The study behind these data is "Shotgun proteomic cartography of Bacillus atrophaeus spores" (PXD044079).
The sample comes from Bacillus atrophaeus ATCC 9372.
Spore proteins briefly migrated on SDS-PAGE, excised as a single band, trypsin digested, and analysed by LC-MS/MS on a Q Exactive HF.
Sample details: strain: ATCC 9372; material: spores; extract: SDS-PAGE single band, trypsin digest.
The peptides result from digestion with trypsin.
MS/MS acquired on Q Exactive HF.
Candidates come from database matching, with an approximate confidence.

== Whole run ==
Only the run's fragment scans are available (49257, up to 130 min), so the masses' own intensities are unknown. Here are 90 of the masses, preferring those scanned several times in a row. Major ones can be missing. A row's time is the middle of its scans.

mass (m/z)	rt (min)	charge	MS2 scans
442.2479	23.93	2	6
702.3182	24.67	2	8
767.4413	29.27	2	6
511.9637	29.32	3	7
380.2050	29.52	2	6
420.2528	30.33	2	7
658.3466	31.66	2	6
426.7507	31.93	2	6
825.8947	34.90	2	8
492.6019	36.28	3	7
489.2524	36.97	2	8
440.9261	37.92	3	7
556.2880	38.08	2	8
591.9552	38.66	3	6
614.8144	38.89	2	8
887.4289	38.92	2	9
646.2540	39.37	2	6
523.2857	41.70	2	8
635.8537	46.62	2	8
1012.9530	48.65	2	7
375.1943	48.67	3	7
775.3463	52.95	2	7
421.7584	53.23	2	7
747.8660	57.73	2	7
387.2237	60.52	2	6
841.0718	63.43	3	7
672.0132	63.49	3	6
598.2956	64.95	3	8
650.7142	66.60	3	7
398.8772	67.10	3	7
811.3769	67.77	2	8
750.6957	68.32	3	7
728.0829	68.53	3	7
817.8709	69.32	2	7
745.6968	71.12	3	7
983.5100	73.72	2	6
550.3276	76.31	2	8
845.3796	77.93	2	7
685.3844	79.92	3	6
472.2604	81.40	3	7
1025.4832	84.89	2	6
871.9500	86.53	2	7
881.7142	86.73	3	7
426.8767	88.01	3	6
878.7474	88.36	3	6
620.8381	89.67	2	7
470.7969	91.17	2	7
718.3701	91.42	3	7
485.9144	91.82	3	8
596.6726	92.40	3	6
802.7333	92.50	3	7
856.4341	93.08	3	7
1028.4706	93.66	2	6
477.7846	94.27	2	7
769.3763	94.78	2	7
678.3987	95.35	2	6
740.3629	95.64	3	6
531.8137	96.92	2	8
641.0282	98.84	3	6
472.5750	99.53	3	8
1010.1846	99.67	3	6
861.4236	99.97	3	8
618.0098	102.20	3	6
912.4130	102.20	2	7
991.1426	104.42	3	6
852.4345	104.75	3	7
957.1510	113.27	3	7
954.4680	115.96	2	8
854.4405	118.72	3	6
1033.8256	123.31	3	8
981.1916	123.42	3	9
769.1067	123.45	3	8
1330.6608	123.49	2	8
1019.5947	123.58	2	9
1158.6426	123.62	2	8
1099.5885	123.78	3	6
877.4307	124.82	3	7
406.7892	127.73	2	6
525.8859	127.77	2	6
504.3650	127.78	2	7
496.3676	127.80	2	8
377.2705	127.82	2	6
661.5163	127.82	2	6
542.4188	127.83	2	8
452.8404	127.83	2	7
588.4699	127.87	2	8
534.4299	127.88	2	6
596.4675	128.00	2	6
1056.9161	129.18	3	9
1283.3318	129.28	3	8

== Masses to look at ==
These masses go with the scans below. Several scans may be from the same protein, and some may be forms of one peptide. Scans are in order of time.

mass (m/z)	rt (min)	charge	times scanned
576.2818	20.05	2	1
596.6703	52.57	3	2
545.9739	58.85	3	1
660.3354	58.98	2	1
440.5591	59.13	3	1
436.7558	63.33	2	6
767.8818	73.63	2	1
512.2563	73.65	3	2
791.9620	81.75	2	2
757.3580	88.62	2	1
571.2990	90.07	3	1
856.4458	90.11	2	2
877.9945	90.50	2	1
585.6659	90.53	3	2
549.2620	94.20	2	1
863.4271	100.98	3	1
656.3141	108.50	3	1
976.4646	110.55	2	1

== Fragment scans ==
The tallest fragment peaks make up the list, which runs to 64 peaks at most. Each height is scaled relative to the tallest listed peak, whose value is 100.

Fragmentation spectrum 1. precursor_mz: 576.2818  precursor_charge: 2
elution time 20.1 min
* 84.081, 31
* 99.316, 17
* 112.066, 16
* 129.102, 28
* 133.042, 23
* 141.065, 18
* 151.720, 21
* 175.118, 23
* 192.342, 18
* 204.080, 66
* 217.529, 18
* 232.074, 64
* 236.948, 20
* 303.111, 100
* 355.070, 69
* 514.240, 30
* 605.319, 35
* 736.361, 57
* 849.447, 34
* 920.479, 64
Annotated peaks: 605.319: y6, 736.361: y7 +M, 849.447: y8 +L, 920.479: y9 +A, 232.074: b2 +C(cam)A, 303.111: b3 +A, 129.102: y1-H2O, 133.042: a1, 204.080: a2, 84.081: immonium K-NH3
Sequences that fit:
1. C(cam)AALMSDKGAK | fairly high
Source protein: Porphobilinogen deaminase (hemC, A0ABM5LZL0)

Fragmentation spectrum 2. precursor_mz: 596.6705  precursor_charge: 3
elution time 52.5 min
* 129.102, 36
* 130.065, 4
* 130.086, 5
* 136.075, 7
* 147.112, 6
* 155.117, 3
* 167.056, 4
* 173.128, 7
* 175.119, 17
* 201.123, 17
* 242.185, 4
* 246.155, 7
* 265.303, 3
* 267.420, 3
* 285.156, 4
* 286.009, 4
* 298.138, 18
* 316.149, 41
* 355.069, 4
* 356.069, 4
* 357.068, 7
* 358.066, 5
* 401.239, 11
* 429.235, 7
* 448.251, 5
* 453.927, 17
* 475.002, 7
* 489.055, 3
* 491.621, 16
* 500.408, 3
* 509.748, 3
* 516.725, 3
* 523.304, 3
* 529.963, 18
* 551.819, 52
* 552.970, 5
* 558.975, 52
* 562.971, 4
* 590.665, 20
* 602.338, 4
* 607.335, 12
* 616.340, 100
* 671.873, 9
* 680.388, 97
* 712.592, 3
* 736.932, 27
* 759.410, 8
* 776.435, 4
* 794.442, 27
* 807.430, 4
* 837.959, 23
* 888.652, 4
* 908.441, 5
Annotated peaks: 175.119: y1 +R, 776.435: y7, 523.304: y10^2 +GVI, 551.819: y11^2 +G, 616.340: y12^2 +E, 680.388: y13^2 +K, 736.932: y14^2 +I, 491.621: y14^3, 794.442: y15^2 +D, 529.963: y15^3, 837.959: y16^2 +S, 558.975: y16^3, 201.123: b2 +LS, 316.149: b3 +D, 429.235: b4 +I, 759.410: y7-NH3, 607.335: y12-H2O^2, 671.873: y13-NH3^2, 298.138: b3-H2O, 173.128: a2, 401.239: a4, 590.665: p-H2O^3, 242.185: internal-IK
Sequences that fit:
1. LSDIKEGGVIGTSSLRR | high
Source protein: Porphobilinogen deaminase (hemC, A0ABM5LZL0)

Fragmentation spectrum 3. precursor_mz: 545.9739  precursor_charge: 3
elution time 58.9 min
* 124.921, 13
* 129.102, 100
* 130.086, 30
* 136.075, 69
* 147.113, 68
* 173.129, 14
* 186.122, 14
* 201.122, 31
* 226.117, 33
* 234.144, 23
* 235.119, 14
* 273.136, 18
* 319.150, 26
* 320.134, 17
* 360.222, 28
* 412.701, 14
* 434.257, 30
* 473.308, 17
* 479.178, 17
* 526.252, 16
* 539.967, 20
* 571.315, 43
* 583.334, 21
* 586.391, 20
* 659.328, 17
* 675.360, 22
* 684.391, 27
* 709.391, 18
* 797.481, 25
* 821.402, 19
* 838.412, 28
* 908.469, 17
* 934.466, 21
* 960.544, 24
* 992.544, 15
Annotated peaks: 147.113: y1 +K, 234.144: y2 +S, 434.257: y4 +TV, 571.315: y5 +H, 684.391: y6 +L, 797.481: y7 +L, 960.544: y8 +Y, 675.360: b7, 838.412: b8 +Y, 129.102: y1-H2O, 130.086: y1-NH3, 709.391: y13-H2O^2, 319.150: b3-H2O, 320.134: b3-NH3, 934.466: b9-NH3, 539.967: p-NH3^3, 173.129: internal-TV-CO, 201.122: internal-TV, 226.117: internal-PGA, 235.119: internal-HP, 136.075: immonium Y
Sequences that fit:
1. QAHPGAIYLLHTVSK at M+1 | high
Source protein: Exported N-acetylmuramic acid deacetylase (BATR1942_01595, A0ABN3Z9E0)

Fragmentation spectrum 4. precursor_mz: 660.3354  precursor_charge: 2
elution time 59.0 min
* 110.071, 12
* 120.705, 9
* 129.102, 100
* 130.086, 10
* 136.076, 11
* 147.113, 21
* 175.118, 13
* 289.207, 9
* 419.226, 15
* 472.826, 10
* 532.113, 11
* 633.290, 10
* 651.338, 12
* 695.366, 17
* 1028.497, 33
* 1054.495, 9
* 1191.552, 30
Annotated peaks: 147.113: y1 +K, 419.226: y4 +GNT, 695.366: y6 +YL, 1028.497: y9 +DAF, 1191.552: y10 +Y, 129.102: y1-H2O, 130.086: y1-NH3, 1054.495: b9-H2O, 651.338: p-H2O^2, 136.076: immonium Y
Sequences that fit:
1. KYDAFYLGNTK | high
Source protein: Exported N-acetylmuramic acid deacetylase (BATR1942_01595, A0ABN3Z9E0)

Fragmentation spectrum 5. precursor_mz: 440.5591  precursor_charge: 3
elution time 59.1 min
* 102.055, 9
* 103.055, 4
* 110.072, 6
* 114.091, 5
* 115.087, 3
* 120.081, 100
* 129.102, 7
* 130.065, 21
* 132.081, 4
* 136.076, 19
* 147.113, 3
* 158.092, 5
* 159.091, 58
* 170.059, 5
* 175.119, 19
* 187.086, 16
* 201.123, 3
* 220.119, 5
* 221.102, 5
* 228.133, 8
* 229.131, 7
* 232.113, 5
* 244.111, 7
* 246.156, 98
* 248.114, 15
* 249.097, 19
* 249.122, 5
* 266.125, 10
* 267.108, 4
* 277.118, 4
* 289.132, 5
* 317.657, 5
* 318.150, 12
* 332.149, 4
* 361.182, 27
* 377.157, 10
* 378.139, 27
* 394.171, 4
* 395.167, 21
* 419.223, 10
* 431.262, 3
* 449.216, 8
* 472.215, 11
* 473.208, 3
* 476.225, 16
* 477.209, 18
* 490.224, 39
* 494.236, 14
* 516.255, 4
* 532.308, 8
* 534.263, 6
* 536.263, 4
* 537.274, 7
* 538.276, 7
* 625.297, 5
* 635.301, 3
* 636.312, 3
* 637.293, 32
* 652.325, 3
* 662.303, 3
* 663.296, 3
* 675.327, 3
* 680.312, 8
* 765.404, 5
Annotated peaks: 147.113: y1 +K, 419.223: y4 +GNT, 532.308: y5 +L, 625.297: b5, 129.102: y1-H2O, 120.081: immonium F, 136.076: immonium Y
Sequences that fit:
1. KYDAFYLGNTK | fairly high
Source protein: Exported N-acetylmuramic acid deacetylase (BATR1942_01595, A0ABN3Z9E0)
Apparently also in the isolation window: QHEVWFEDAR [z=3] - 175.119: y1, 246.156: y2, 266.125: b2, 361.182: y3, 395.167: b3, 490.224: y4, 494.236: b4, 637.293: y5, 680.312: b5

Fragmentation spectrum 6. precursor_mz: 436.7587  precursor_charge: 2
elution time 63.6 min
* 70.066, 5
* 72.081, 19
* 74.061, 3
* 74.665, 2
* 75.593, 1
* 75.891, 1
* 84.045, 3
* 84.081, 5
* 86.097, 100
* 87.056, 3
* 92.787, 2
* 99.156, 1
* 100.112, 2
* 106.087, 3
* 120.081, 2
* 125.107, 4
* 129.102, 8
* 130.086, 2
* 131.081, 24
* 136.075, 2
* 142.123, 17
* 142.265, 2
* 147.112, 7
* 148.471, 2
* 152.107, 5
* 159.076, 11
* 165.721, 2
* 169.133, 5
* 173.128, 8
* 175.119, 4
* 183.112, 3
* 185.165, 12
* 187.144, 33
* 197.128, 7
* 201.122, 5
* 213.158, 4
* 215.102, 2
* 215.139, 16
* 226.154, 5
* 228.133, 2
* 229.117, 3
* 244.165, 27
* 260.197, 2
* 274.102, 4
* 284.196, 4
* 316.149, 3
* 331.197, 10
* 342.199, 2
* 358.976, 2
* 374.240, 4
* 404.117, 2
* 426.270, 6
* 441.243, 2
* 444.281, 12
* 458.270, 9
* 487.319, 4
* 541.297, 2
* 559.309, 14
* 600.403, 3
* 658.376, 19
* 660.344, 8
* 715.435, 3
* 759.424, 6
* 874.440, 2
Annotated peaks: 147.112: y1 +K, 244.165: y2 +P, 331.197: y3 +S, 444.281: y4 +L, 559.309: y5 +D, 658.376: y6 +V, 759.424: y7 +T, 215.139: b2 +LT, 129.102: y1-H2O, 130.086: y1-NH3, 226.154: y2-H2O, 426.270: y4-H2O, 541.297: y5-H2O, 197.128: b2-H2O, 187.144: a2, 173.128: internal-TV-CO, 183.112: internal-TV-H2O, 201.122: internal-TV, 215.102: internal-VD, 229.117: internal-DL, 316.149: internal-TVD, 70.066: immonium P, 72.081: immonium V, 74.061: immonium T, 84.081: immonium K-NH3, 86.097: immonium L/I
Sequences that fit:
1. LTVDLSPK | high
Source protein: tRNA-binding domain-containing protein (BATR1942_12715, A0ABM5LZX0)

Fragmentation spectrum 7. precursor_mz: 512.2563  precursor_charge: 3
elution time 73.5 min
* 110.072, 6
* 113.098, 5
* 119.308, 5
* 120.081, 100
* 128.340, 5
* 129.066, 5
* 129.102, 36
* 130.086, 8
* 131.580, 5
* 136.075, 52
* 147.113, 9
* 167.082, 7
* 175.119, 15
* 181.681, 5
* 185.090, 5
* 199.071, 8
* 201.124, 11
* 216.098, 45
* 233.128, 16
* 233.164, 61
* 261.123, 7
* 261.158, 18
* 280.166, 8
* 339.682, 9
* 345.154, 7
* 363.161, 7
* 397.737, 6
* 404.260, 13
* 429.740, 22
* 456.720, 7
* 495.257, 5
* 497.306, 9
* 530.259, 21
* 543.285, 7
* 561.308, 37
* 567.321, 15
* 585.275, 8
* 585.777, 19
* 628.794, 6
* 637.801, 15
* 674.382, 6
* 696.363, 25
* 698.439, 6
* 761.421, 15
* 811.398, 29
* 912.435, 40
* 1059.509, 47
Annotated peaks: 175.119: y1 +R, 404.260: y3 +TK, 567.321: y4 +Y, 696.363: y5 +E, 811.398: y6 +D, 912.435: y7 +T, 456.720: y7^2, 1059.509: y8 +F, 530.259: y8^2, 637.801: y10^2 +SQ, 261.158: b2 +LF, 339.682: y5-H2O^2, 585.275: y9-H2O^2, 585.777: y9-NH3^2, 628.794: y10-H2O^2, 233.164: a2, 216.098: internal-SQ, 120.081: immonium F, 136.075: immonium Y
Sequences that fit:
1. LFSQFTDEYTKR | high
Source protein: Porphobilinogen deaminase (hemC, A0ABM5LZL0)

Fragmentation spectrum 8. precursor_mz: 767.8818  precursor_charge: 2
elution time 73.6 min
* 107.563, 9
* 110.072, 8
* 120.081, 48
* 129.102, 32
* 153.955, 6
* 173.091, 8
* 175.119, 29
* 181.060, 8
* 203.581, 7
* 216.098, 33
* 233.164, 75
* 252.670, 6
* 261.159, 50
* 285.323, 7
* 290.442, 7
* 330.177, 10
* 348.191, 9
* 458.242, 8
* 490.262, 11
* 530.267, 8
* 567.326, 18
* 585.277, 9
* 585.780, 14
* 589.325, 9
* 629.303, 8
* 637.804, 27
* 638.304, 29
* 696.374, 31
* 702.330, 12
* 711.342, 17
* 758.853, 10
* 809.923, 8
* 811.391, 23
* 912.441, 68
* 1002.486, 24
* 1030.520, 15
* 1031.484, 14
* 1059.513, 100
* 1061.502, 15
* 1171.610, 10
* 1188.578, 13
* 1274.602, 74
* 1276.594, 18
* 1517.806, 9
Same neutral mass as scan 7, at another charge and at about the same time. The peaks in common include that scan's y1, y4, y5, y6, y7, y8, y8^2 and y10^2.
Annotated peaks: 175.119: y1 +R, 567.326: y4 +YTK, 696.374: y5 +E, 811.391: y6 +D, 912.441: y7 +T, 1059.513: y8 +F, 530.267: y8^2, 1274.602: y10 +SQ, 637.804: y10^2, 711.342: y11^2 +F, 261.159: b2 +LF, 348.191: b3 +S, 585.277: y9-H2O^2, 585.780: y9-NH3^2, 702.330: y11-H2O^2, 330.177: b3-H2O, 458.242: b4-H2O, 233.164: a2, 216.098: internal-SQ, 120.081: immonium F, 638.304: y10^2+i
Sequences that fit:
1. LFSQFTDEYTKR | high
Source protein: Porphobilinogen deaminase (hemC, A0ABM5LZL0)

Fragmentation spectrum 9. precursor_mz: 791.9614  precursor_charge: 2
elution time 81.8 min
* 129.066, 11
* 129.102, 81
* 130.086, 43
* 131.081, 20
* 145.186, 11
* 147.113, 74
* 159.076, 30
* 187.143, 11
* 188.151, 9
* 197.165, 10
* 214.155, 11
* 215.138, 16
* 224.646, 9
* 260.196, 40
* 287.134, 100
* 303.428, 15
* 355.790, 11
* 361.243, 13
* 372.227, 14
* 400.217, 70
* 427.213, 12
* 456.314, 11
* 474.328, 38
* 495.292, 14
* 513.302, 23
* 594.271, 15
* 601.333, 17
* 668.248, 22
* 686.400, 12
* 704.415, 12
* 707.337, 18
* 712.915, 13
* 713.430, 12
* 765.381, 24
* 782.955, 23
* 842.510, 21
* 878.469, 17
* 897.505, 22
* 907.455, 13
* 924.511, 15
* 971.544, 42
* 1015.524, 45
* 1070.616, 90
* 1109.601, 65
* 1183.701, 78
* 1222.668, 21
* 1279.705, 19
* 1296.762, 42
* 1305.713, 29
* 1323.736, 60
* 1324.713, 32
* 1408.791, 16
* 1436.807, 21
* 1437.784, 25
Annotated peaks: 147.113: y1 +K, 260.196: y2 +I, 361.243: y3 +T, 474.328: y4 +L, 686.400: y6 +PD, 842.510: y7 +R, 971.544: y8 +E, 1070.616: y9 +V, 1183.701: y10 +L, 712.915: y12^2 +QL, 159.076: b2 +SA, 287.134: b3 +Q, 400.217: b4 +L, 513.302: b5 +L, 897.505: b8 +VER, 1109.601: b10 +PD, 1222.668: b11 +L, 1323.736: b12 +T, 1436.807: b13 +I, 129.102: y1-H2O, 130.086: y1-NH3, 456.314: y4-H2O, 704.415: y12-NH3^2, 495.292: b5-H2O, 1305.713: b12-H2O, 131.081: a2, 782.955: p-H2O^2, 187.143: internal-LT-CO, 215.138: internal-LT
Sequences that fit:
1. SAQLLVERPDLTIK | high
Source protein: Porphobilinogen deaminase (hemC, A0ABM5LZL0)

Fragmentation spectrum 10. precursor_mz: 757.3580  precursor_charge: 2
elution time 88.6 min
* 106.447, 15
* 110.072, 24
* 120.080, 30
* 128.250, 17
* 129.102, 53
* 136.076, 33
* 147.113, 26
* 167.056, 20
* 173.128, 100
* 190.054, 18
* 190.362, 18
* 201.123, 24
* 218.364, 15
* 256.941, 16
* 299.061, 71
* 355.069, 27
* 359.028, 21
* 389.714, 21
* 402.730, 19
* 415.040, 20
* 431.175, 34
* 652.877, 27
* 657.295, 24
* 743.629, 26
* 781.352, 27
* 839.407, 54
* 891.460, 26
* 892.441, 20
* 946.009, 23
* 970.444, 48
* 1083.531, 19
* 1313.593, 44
Annotated peaks: 839.407: y6, 970.444: y7 +M, 1083.531: y8 +L, 1313.593: y10 +DD, 657.295: y10^2, 201.123: b2 +SI, 431.175: b4 +DD, 173.128: a2, 120.080: immonium F
Sequences that fit:
1. SIDDLMFEKEMR | fairly high
Source protein: Exported N-acetylmuramic acid deacetylase (BATR1942_01595, A0ABN3Z9E0)

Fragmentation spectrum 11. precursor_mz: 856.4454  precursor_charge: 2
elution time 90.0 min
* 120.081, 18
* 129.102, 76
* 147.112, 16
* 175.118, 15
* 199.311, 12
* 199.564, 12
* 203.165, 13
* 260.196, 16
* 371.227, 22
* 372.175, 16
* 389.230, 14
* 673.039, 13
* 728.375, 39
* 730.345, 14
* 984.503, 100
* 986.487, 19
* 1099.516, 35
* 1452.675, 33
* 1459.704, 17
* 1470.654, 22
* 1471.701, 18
Annotated peaks: 147.112: y1 +K, 260.196: y2 +I, 984.503: y8, 1099.516: y9 +D, 371.227: b3 +KLE, 728.375: b6 +EID, 1452.675: b12, 129.102: y1-H2O, 372.175: internal-LEE, 120.081: immonium F
Sequences that fit:
1. KLEEIDPSYTFEIK | fairly high
Source protein: Porphobilinogen deaminase (hemC, A0ABM5LZL0)

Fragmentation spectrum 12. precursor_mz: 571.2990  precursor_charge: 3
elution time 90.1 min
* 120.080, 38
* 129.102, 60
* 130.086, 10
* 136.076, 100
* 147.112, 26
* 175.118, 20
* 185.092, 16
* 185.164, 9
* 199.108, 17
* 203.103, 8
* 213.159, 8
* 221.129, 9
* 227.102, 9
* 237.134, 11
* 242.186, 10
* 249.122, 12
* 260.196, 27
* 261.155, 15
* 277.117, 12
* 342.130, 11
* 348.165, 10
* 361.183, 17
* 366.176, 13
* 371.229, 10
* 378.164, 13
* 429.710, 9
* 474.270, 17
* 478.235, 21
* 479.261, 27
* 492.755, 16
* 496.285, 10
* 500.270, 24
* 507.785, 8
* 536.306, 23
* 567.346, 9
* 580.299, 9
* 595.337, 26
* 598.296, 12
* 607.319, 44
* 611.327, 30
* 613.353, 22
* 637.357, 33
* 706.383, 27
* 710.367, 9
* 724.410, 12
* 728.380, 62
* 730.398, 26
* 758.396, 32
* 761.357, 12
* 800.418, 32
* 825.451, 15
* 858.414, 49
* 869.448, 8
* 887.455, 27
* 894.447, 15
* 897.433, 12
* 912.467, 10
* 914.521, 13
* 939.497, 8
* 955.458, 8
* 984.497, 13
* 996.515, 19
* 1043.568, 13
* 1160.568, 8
The same neutral mass as scan 11, at another charge and at about the same time. The peaks in common include that scan's b3, b6, y1, y2 and y8.
Annotated peaks: 147.112: y1 +K, 260.196: y2 +I, 536.306: y4 +FE, 637.357: y5 +T, 800.418: y6 +Y, 887.455: y7 +S, 984.497: y8 +P, 492.755: y8^2, 242.186: b2 +KL, 371.229: b3 +E, 500.270: b4 +E, 613.353: b5 +I, 728.380: b6 +D, 912.467: b8 +PS, 129.102: y1-H2O, 130.086: y1-NH3, 869.448: y7-H2O, 598.296: y10-NH3^2, 595.337: b5-H2O, 710.367: b6-H2O, 894.447: b8-H2O, 185.092: internal-PS, 221.129: internal-TF-CO, 249.122: internal-TF, 277.117: internal-FE, 378.164: internal-TFE, 120.080: immonium F, 136.076: immonium Y
Sequences that fit:
1. KLEEIDPSYTFEIK | high
Source protein: Porphobilinogen deaminase (hemC, A0ABM5LZL0)

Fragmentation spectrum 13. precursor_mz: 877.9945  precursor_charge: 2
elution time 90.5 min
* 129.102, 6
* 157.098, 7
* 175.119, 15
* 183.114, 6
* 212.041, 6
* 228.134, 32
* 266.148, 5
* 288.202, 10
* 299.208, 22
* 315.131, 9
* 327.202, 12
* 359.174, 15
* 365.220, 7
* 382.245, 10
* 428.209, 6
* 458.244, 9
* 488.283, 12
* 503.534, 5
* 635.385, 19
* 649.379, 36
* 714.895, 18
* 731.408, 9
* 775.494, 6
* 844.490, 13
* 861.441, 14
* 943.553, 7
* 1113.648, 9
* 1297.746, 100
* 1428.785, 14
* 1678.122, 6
Annotated peaks: 175.119: y1 +R, 288.202: y2 +L, 488.283: y4 +AE, 731.408: y6 +KD, 844.490: y7 +I, 943.553: y8 +V, 1113.648: y10 +GL, 1297.746: y12 +PS, 649.379: y12^2, 1428.785: y13 +M, 714.895: y13^2, 157.098: b2 +VG, 228.134: b3 +A, 327.202: b4 +V, 458.244: b5 +M, 129.102: a2, 299.208: a4, 359.174: internal-GAVM
Sequences that fit:
1. VGAVMPSGLVIKDAELR | high
Source protein: tRNA-binding domain-containing protein (BATR1942_12715, A0ABM5LZX0)

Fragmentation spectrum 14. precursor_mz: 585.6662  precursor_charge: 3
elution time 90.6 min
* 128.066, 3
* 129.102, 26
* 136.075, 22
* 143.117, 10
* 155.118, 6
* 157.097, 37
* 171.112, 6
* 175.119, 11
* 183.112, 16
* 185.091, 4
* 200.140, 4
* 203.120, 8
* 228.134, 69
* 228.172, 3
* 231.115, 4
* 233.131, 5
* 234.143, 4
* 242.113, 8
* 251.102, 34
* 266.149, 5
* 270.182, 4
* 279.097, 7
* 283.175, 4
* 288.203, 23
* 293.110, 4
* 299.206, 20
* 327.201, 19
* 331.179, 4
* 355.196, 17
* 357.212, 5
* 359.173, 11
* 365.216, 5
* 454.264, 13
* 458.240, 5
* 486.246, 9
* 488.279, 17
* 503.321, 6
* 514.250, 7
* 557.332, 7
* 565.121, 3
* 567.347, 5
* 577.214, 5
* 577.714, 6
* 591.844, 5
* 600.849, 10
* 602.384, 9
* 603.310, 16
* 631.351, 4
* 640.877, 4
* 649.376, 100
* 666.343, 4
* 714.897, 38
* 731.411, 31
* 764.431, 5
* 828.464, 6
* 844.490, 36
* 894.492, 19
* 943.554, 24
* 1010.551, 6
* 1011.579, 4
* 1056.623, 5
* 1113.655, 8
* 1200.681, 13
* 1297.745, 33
The same neutral mass as scan 13, at another charge and at about the same time. The peaks in common include that scan's y4, y6, y7, y8, y10, y12, y12^2 and y13^2.
Annotated peaks: 175.119: y1 +R, 288.203: y2 +L, 488.279: y4 +AE, 603.310: y5 +D, 731.411: y6 +K, 844.490: y7 +I, 943.554: y8 +V, 1113.655: y10 +GL, 557.332: y10^2, 1200.681: y11 +S, 600.849: y11^2, 1297.745: y12 +P, 649.376: y12^2, 714.897: y13^2 +M, 764.431: y14^2 +V, 828.464: y16^2 +GA, 157.097: b2 +VG, 228.134: b3 +A, 327.201: b4 +V, 458.240: b5 +M, 591.844: y11-H2O^2, 129.102: a2, 200.140: a3, 299.206: a4, 143.117: internal-AV-CO, 171.112: internal-AV, 185.091: internal-PS, 203.120: internal-VM-CO, 231.115: internal-VM, 242.113: internal-PSG, 270.182: internal-GLV, 355.196: internal-PSGL, 357.212: internal-IKD, 359.173: internal-GAVM, 454.264: internal-PSGLV, 567.347: internal-PSGLVI
Sequences that fit:
1. VGAVMPSGLVIKDAELR | high
Source protein: tRNA-binding domain-containing protein (BATR1942_12715, A0ABM5LZX0)

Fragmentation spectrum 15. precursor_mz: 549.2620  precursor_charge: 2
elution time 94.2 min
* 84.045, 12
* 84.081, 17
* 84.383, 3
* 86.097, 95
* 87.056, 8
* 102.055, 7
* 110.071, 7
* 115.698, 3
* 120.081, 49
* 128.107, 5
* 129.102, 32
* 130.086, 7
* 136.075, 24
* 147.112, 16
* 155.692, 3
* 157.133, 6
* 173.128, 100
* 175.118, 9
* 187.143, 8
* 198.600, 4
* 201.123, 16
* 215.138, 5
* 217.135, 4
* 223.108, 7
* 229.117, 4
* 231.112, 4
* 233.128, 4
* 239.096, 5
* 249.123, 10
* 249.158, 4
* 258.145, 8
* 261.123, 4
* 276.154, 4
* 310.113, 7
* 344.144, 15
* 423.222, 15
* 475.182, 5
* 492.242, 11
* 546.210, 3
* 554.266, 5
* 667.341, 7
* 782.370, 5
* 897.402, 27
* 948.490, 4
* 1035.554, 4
Compared with scan 10, this peptide measures about 416.19 Da lighter. Shared peaks include scan 10's b2. Shifted by that mass: that scan's y6 to 423.222 (y3 here), y7 to 554.266 (y4 here), y8 to 667.341 (y5 here), y10 to 897.402 (y7 here).
Annotated peaks: 147.112: y1 +K, 276.154: y2 +E, 423.222: y3 +F, 554.266: y4 +M, 667.341: y5 +L, 782.370: y6 +D, 897.402: y7 +D, 201.123: b2 +SI, 129.102: y1-H2O, 130.086: y1-NH3, 258.145: y2-H2O, 173.128: a2, 229.117: internal-ID, 344.144: internal-IDD, 475.182: internal-DDLM, 84.045: immonium E-H2O, 84.081: immonium K-NH3, 86.097: immonium L/I, 102.055: immonium E, 120.081: immonium F
Sequences that fit:
1. SIDDLMFEK | high
Source protein: Exported N-acetylmuramic acid deacetylase (BATR1942_01595, A0ABN3Z9E0)

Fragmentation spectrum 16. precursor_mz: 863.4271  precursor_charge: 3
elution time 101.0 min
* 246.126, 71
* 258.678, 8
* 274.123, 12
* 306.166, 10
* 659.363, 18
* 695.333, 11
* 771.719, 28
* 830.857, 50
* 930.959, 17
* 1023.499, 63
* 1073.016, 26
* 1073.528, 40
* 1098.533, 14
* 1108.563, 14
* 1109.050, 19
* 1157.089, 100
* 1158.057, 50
Annotated peaks: 659.363: y5, 930.959: y16^2, 1023.499: y18^2 +GQ, 1073.016: y19^2 +V, 1108.563: y20^2 +A, 1157.089: y21^2 +P, 771.719: y21^3, 274.123: b2 +C(cam)L, 246.126: a2
Sequences that fit:
1. C(cam)LPAVGQGALAIEC(cam)RESDEELLR at M+2 | fairly high
Source protein: Porphobilinogen deaminase (hemC, A0ABM5LZL0)

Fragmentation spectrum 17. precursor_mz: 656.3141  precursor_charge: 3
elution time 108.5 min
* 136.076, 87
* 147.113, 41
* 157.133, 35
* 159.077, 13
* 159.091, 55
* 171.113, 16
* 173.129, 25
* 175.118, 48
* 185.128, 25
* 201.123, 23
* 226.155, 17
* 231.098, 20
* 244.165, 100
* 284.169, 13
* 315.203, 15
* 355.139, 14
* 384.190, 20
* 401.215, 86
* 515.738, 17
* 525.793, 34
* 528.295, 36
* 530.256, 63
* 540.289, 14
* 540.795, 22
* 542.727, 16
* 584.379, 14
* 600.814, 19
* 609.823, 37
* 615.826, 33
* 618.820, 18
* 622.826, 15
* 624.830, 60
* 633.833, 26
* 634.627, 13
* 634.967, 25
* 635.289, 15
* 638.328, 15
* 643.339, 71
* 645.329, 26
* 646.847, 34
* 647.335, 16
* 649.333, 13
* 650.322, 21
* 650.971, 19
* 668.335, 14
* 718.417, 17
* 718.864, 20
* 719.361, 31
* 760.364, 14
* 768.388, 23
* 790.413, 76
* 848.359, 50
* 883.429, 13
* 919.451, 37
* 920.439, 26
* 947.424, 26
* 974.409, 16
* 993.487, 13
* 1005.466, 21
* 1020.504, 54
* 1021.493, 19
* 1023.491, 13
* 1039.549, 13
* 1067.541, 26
Annotated peaks: 175.118: y1 +R, 401.215: y3 +PE, 530.256: y4 +E, 643.339: y5 +L, 790.413: y6 +F, 919.451: y7 +E, 1020.504: y8 +T, 609.823: y10^2 +VV, 848.359: b7, 947.424: b8 +V, 384.190: y3-NH3, 600.814: y10-H2O^2, 883.429: b8-CH4SO, 515.738: b9-H2O^2, 159.091: immonium W
Sequences that fit:
1. M(ox)GWKDDVVTEFLEPER | high
Source protein: Porphobilinogen deaminase (hemC, A0ABM5LZL0)

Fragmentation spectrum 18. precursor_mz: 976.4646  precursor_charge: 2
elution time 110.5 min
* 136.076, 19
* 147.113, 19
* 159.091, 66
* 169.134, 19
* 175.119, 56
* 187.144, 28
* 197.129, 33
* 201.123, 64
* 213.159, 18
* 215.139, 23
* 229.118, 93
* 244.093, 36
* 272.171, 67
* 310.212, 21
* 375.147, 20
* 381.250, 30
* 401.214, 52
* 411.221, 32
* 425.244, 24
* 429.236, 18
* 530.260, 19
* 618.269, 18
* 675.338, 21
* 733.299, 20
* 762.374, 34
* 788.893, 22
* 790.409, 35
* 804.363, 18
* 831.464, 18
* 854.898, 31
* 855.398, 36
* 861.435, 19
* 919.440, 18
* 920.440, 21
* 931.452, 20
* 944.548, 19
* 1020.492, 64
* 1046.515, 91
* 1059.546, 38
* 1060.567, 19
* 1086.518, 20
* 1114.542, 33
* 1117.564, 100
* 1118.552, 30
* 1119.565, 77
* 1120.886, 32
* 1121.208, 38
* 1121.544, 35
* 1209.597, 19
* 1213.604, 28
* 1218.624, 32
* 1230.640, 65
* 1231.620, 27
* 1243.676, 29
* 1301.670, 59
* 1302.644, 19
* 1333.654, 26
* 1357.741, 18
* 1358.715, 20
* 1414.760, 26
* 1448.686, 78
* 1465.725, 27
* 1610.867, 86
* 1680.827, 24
Annotated peaks: 175.119: y1 +R, 401.214: y3 +PE, 530.260: y4 +E, 790.409: y6 +FL, 919.440: y7 +E, 1020.492: y8 +T, 1119.565: y9 +V, 1218.624: y10 +V, 1333.654: y11 +D, 1448.686: y12 +D, 788.893: y13^2 +K, 375.147: b3 +MGW, 618.269: b5 +KD, 733.299: b6 +D, 429.236: internal-VVTE, 159.091: immonium W, 920.440: y7+i
Sequences that fit:
1. MGWKDDVVTEFLEPER at M+1 | high
Source protein: Porphobilinogen deaminase (hemC, A0ABM5LZL0)

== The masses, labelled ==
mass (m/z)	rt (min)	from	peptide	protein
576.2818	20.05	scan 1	C(cam)AALMSDKGAK	hemC
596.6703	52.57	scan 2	LSDIKEGGVIGTSSLRR	hemC
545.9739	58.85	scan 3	QAHPGAIYLLHTVSK at M+1	Exported N-acetylmuramic acid deacetylase (A0ABN3Z9E0)
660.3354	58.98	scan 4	KYDAFYLGNTK	Exported N-acetylmuramic acid deacetylase (A0ABN3Z9E0)
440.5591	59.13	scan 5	KYDAFYLGNTK	Exported N-acetylmuramic acid deacetylase (A0ABN3Z9E0)
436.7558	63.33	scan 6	LTVDLSPK	tRNA-binding domain-containing protein (A0ABM5LZX0)
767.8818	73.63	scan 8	LFSQFTDEYTKR	hemC
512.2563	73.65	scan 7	LFSQFTDEYTKR	hemC
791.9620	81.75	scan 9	SAQLLVERPDLTIK	hemC
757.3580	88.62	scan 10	SIDDLMFEKEMR	Exported N-acetylmuramic acid deacetylase (A0ABN3Z9E0)
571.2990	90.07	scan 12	KLEEIDPSYTFEIK	hemC
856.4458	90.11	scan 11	KLEEIDPSYTFEIK	hemC
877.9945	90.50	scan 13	VGAVMPSGLVIKDAELR	tRNA-binding domain-containing protein (A0ABM5LZX0)
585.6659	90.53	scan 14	VGAVMPSGLVIKDAELR	tRNA-binding domain-containing protein (A0ABM5LZX0)
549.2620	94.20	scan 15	SIDDLMFEK	Exported N-acetylmuramic acid deacetylase (A0ABN3Z9E0)
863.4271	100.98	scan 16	C(cam)LPAVGQGALAIEC(cam)RESDEELLR at M+2	hemC
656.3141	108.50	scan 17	M(ox)GWKDDVVTEFLEPER	hemC
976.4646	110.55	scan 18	MGWKDDVVTEFLEPER at M+1	hemC

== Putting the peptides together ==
- Scans 1, 2, 7, 8, 9, 11, 12, 16, 17 and 18: 7 peptides of Porphobilinogen deaminase (hemC, A0ABM5LZL0). These scans cover residues 24-37, 114-144, 175-225 and 288-298 of its 313 residues.
- Scans 3, 4, 5, 10 and 15: 4 peptides of Exported N-acetylmuramic acid deacetylase (BATR1942_01595, A0ABN3Z9E0). These scans cover residues 54-64, 212-226 and 248-259 of its 263 residues.
- Scans 6, 13 and 14: 2 peptides of tRNA-binding domain-containing protein (BATR1942_12715, A0ABM5LZX0). These scans cover residues 88-95 and 145-161 of its 201 residues.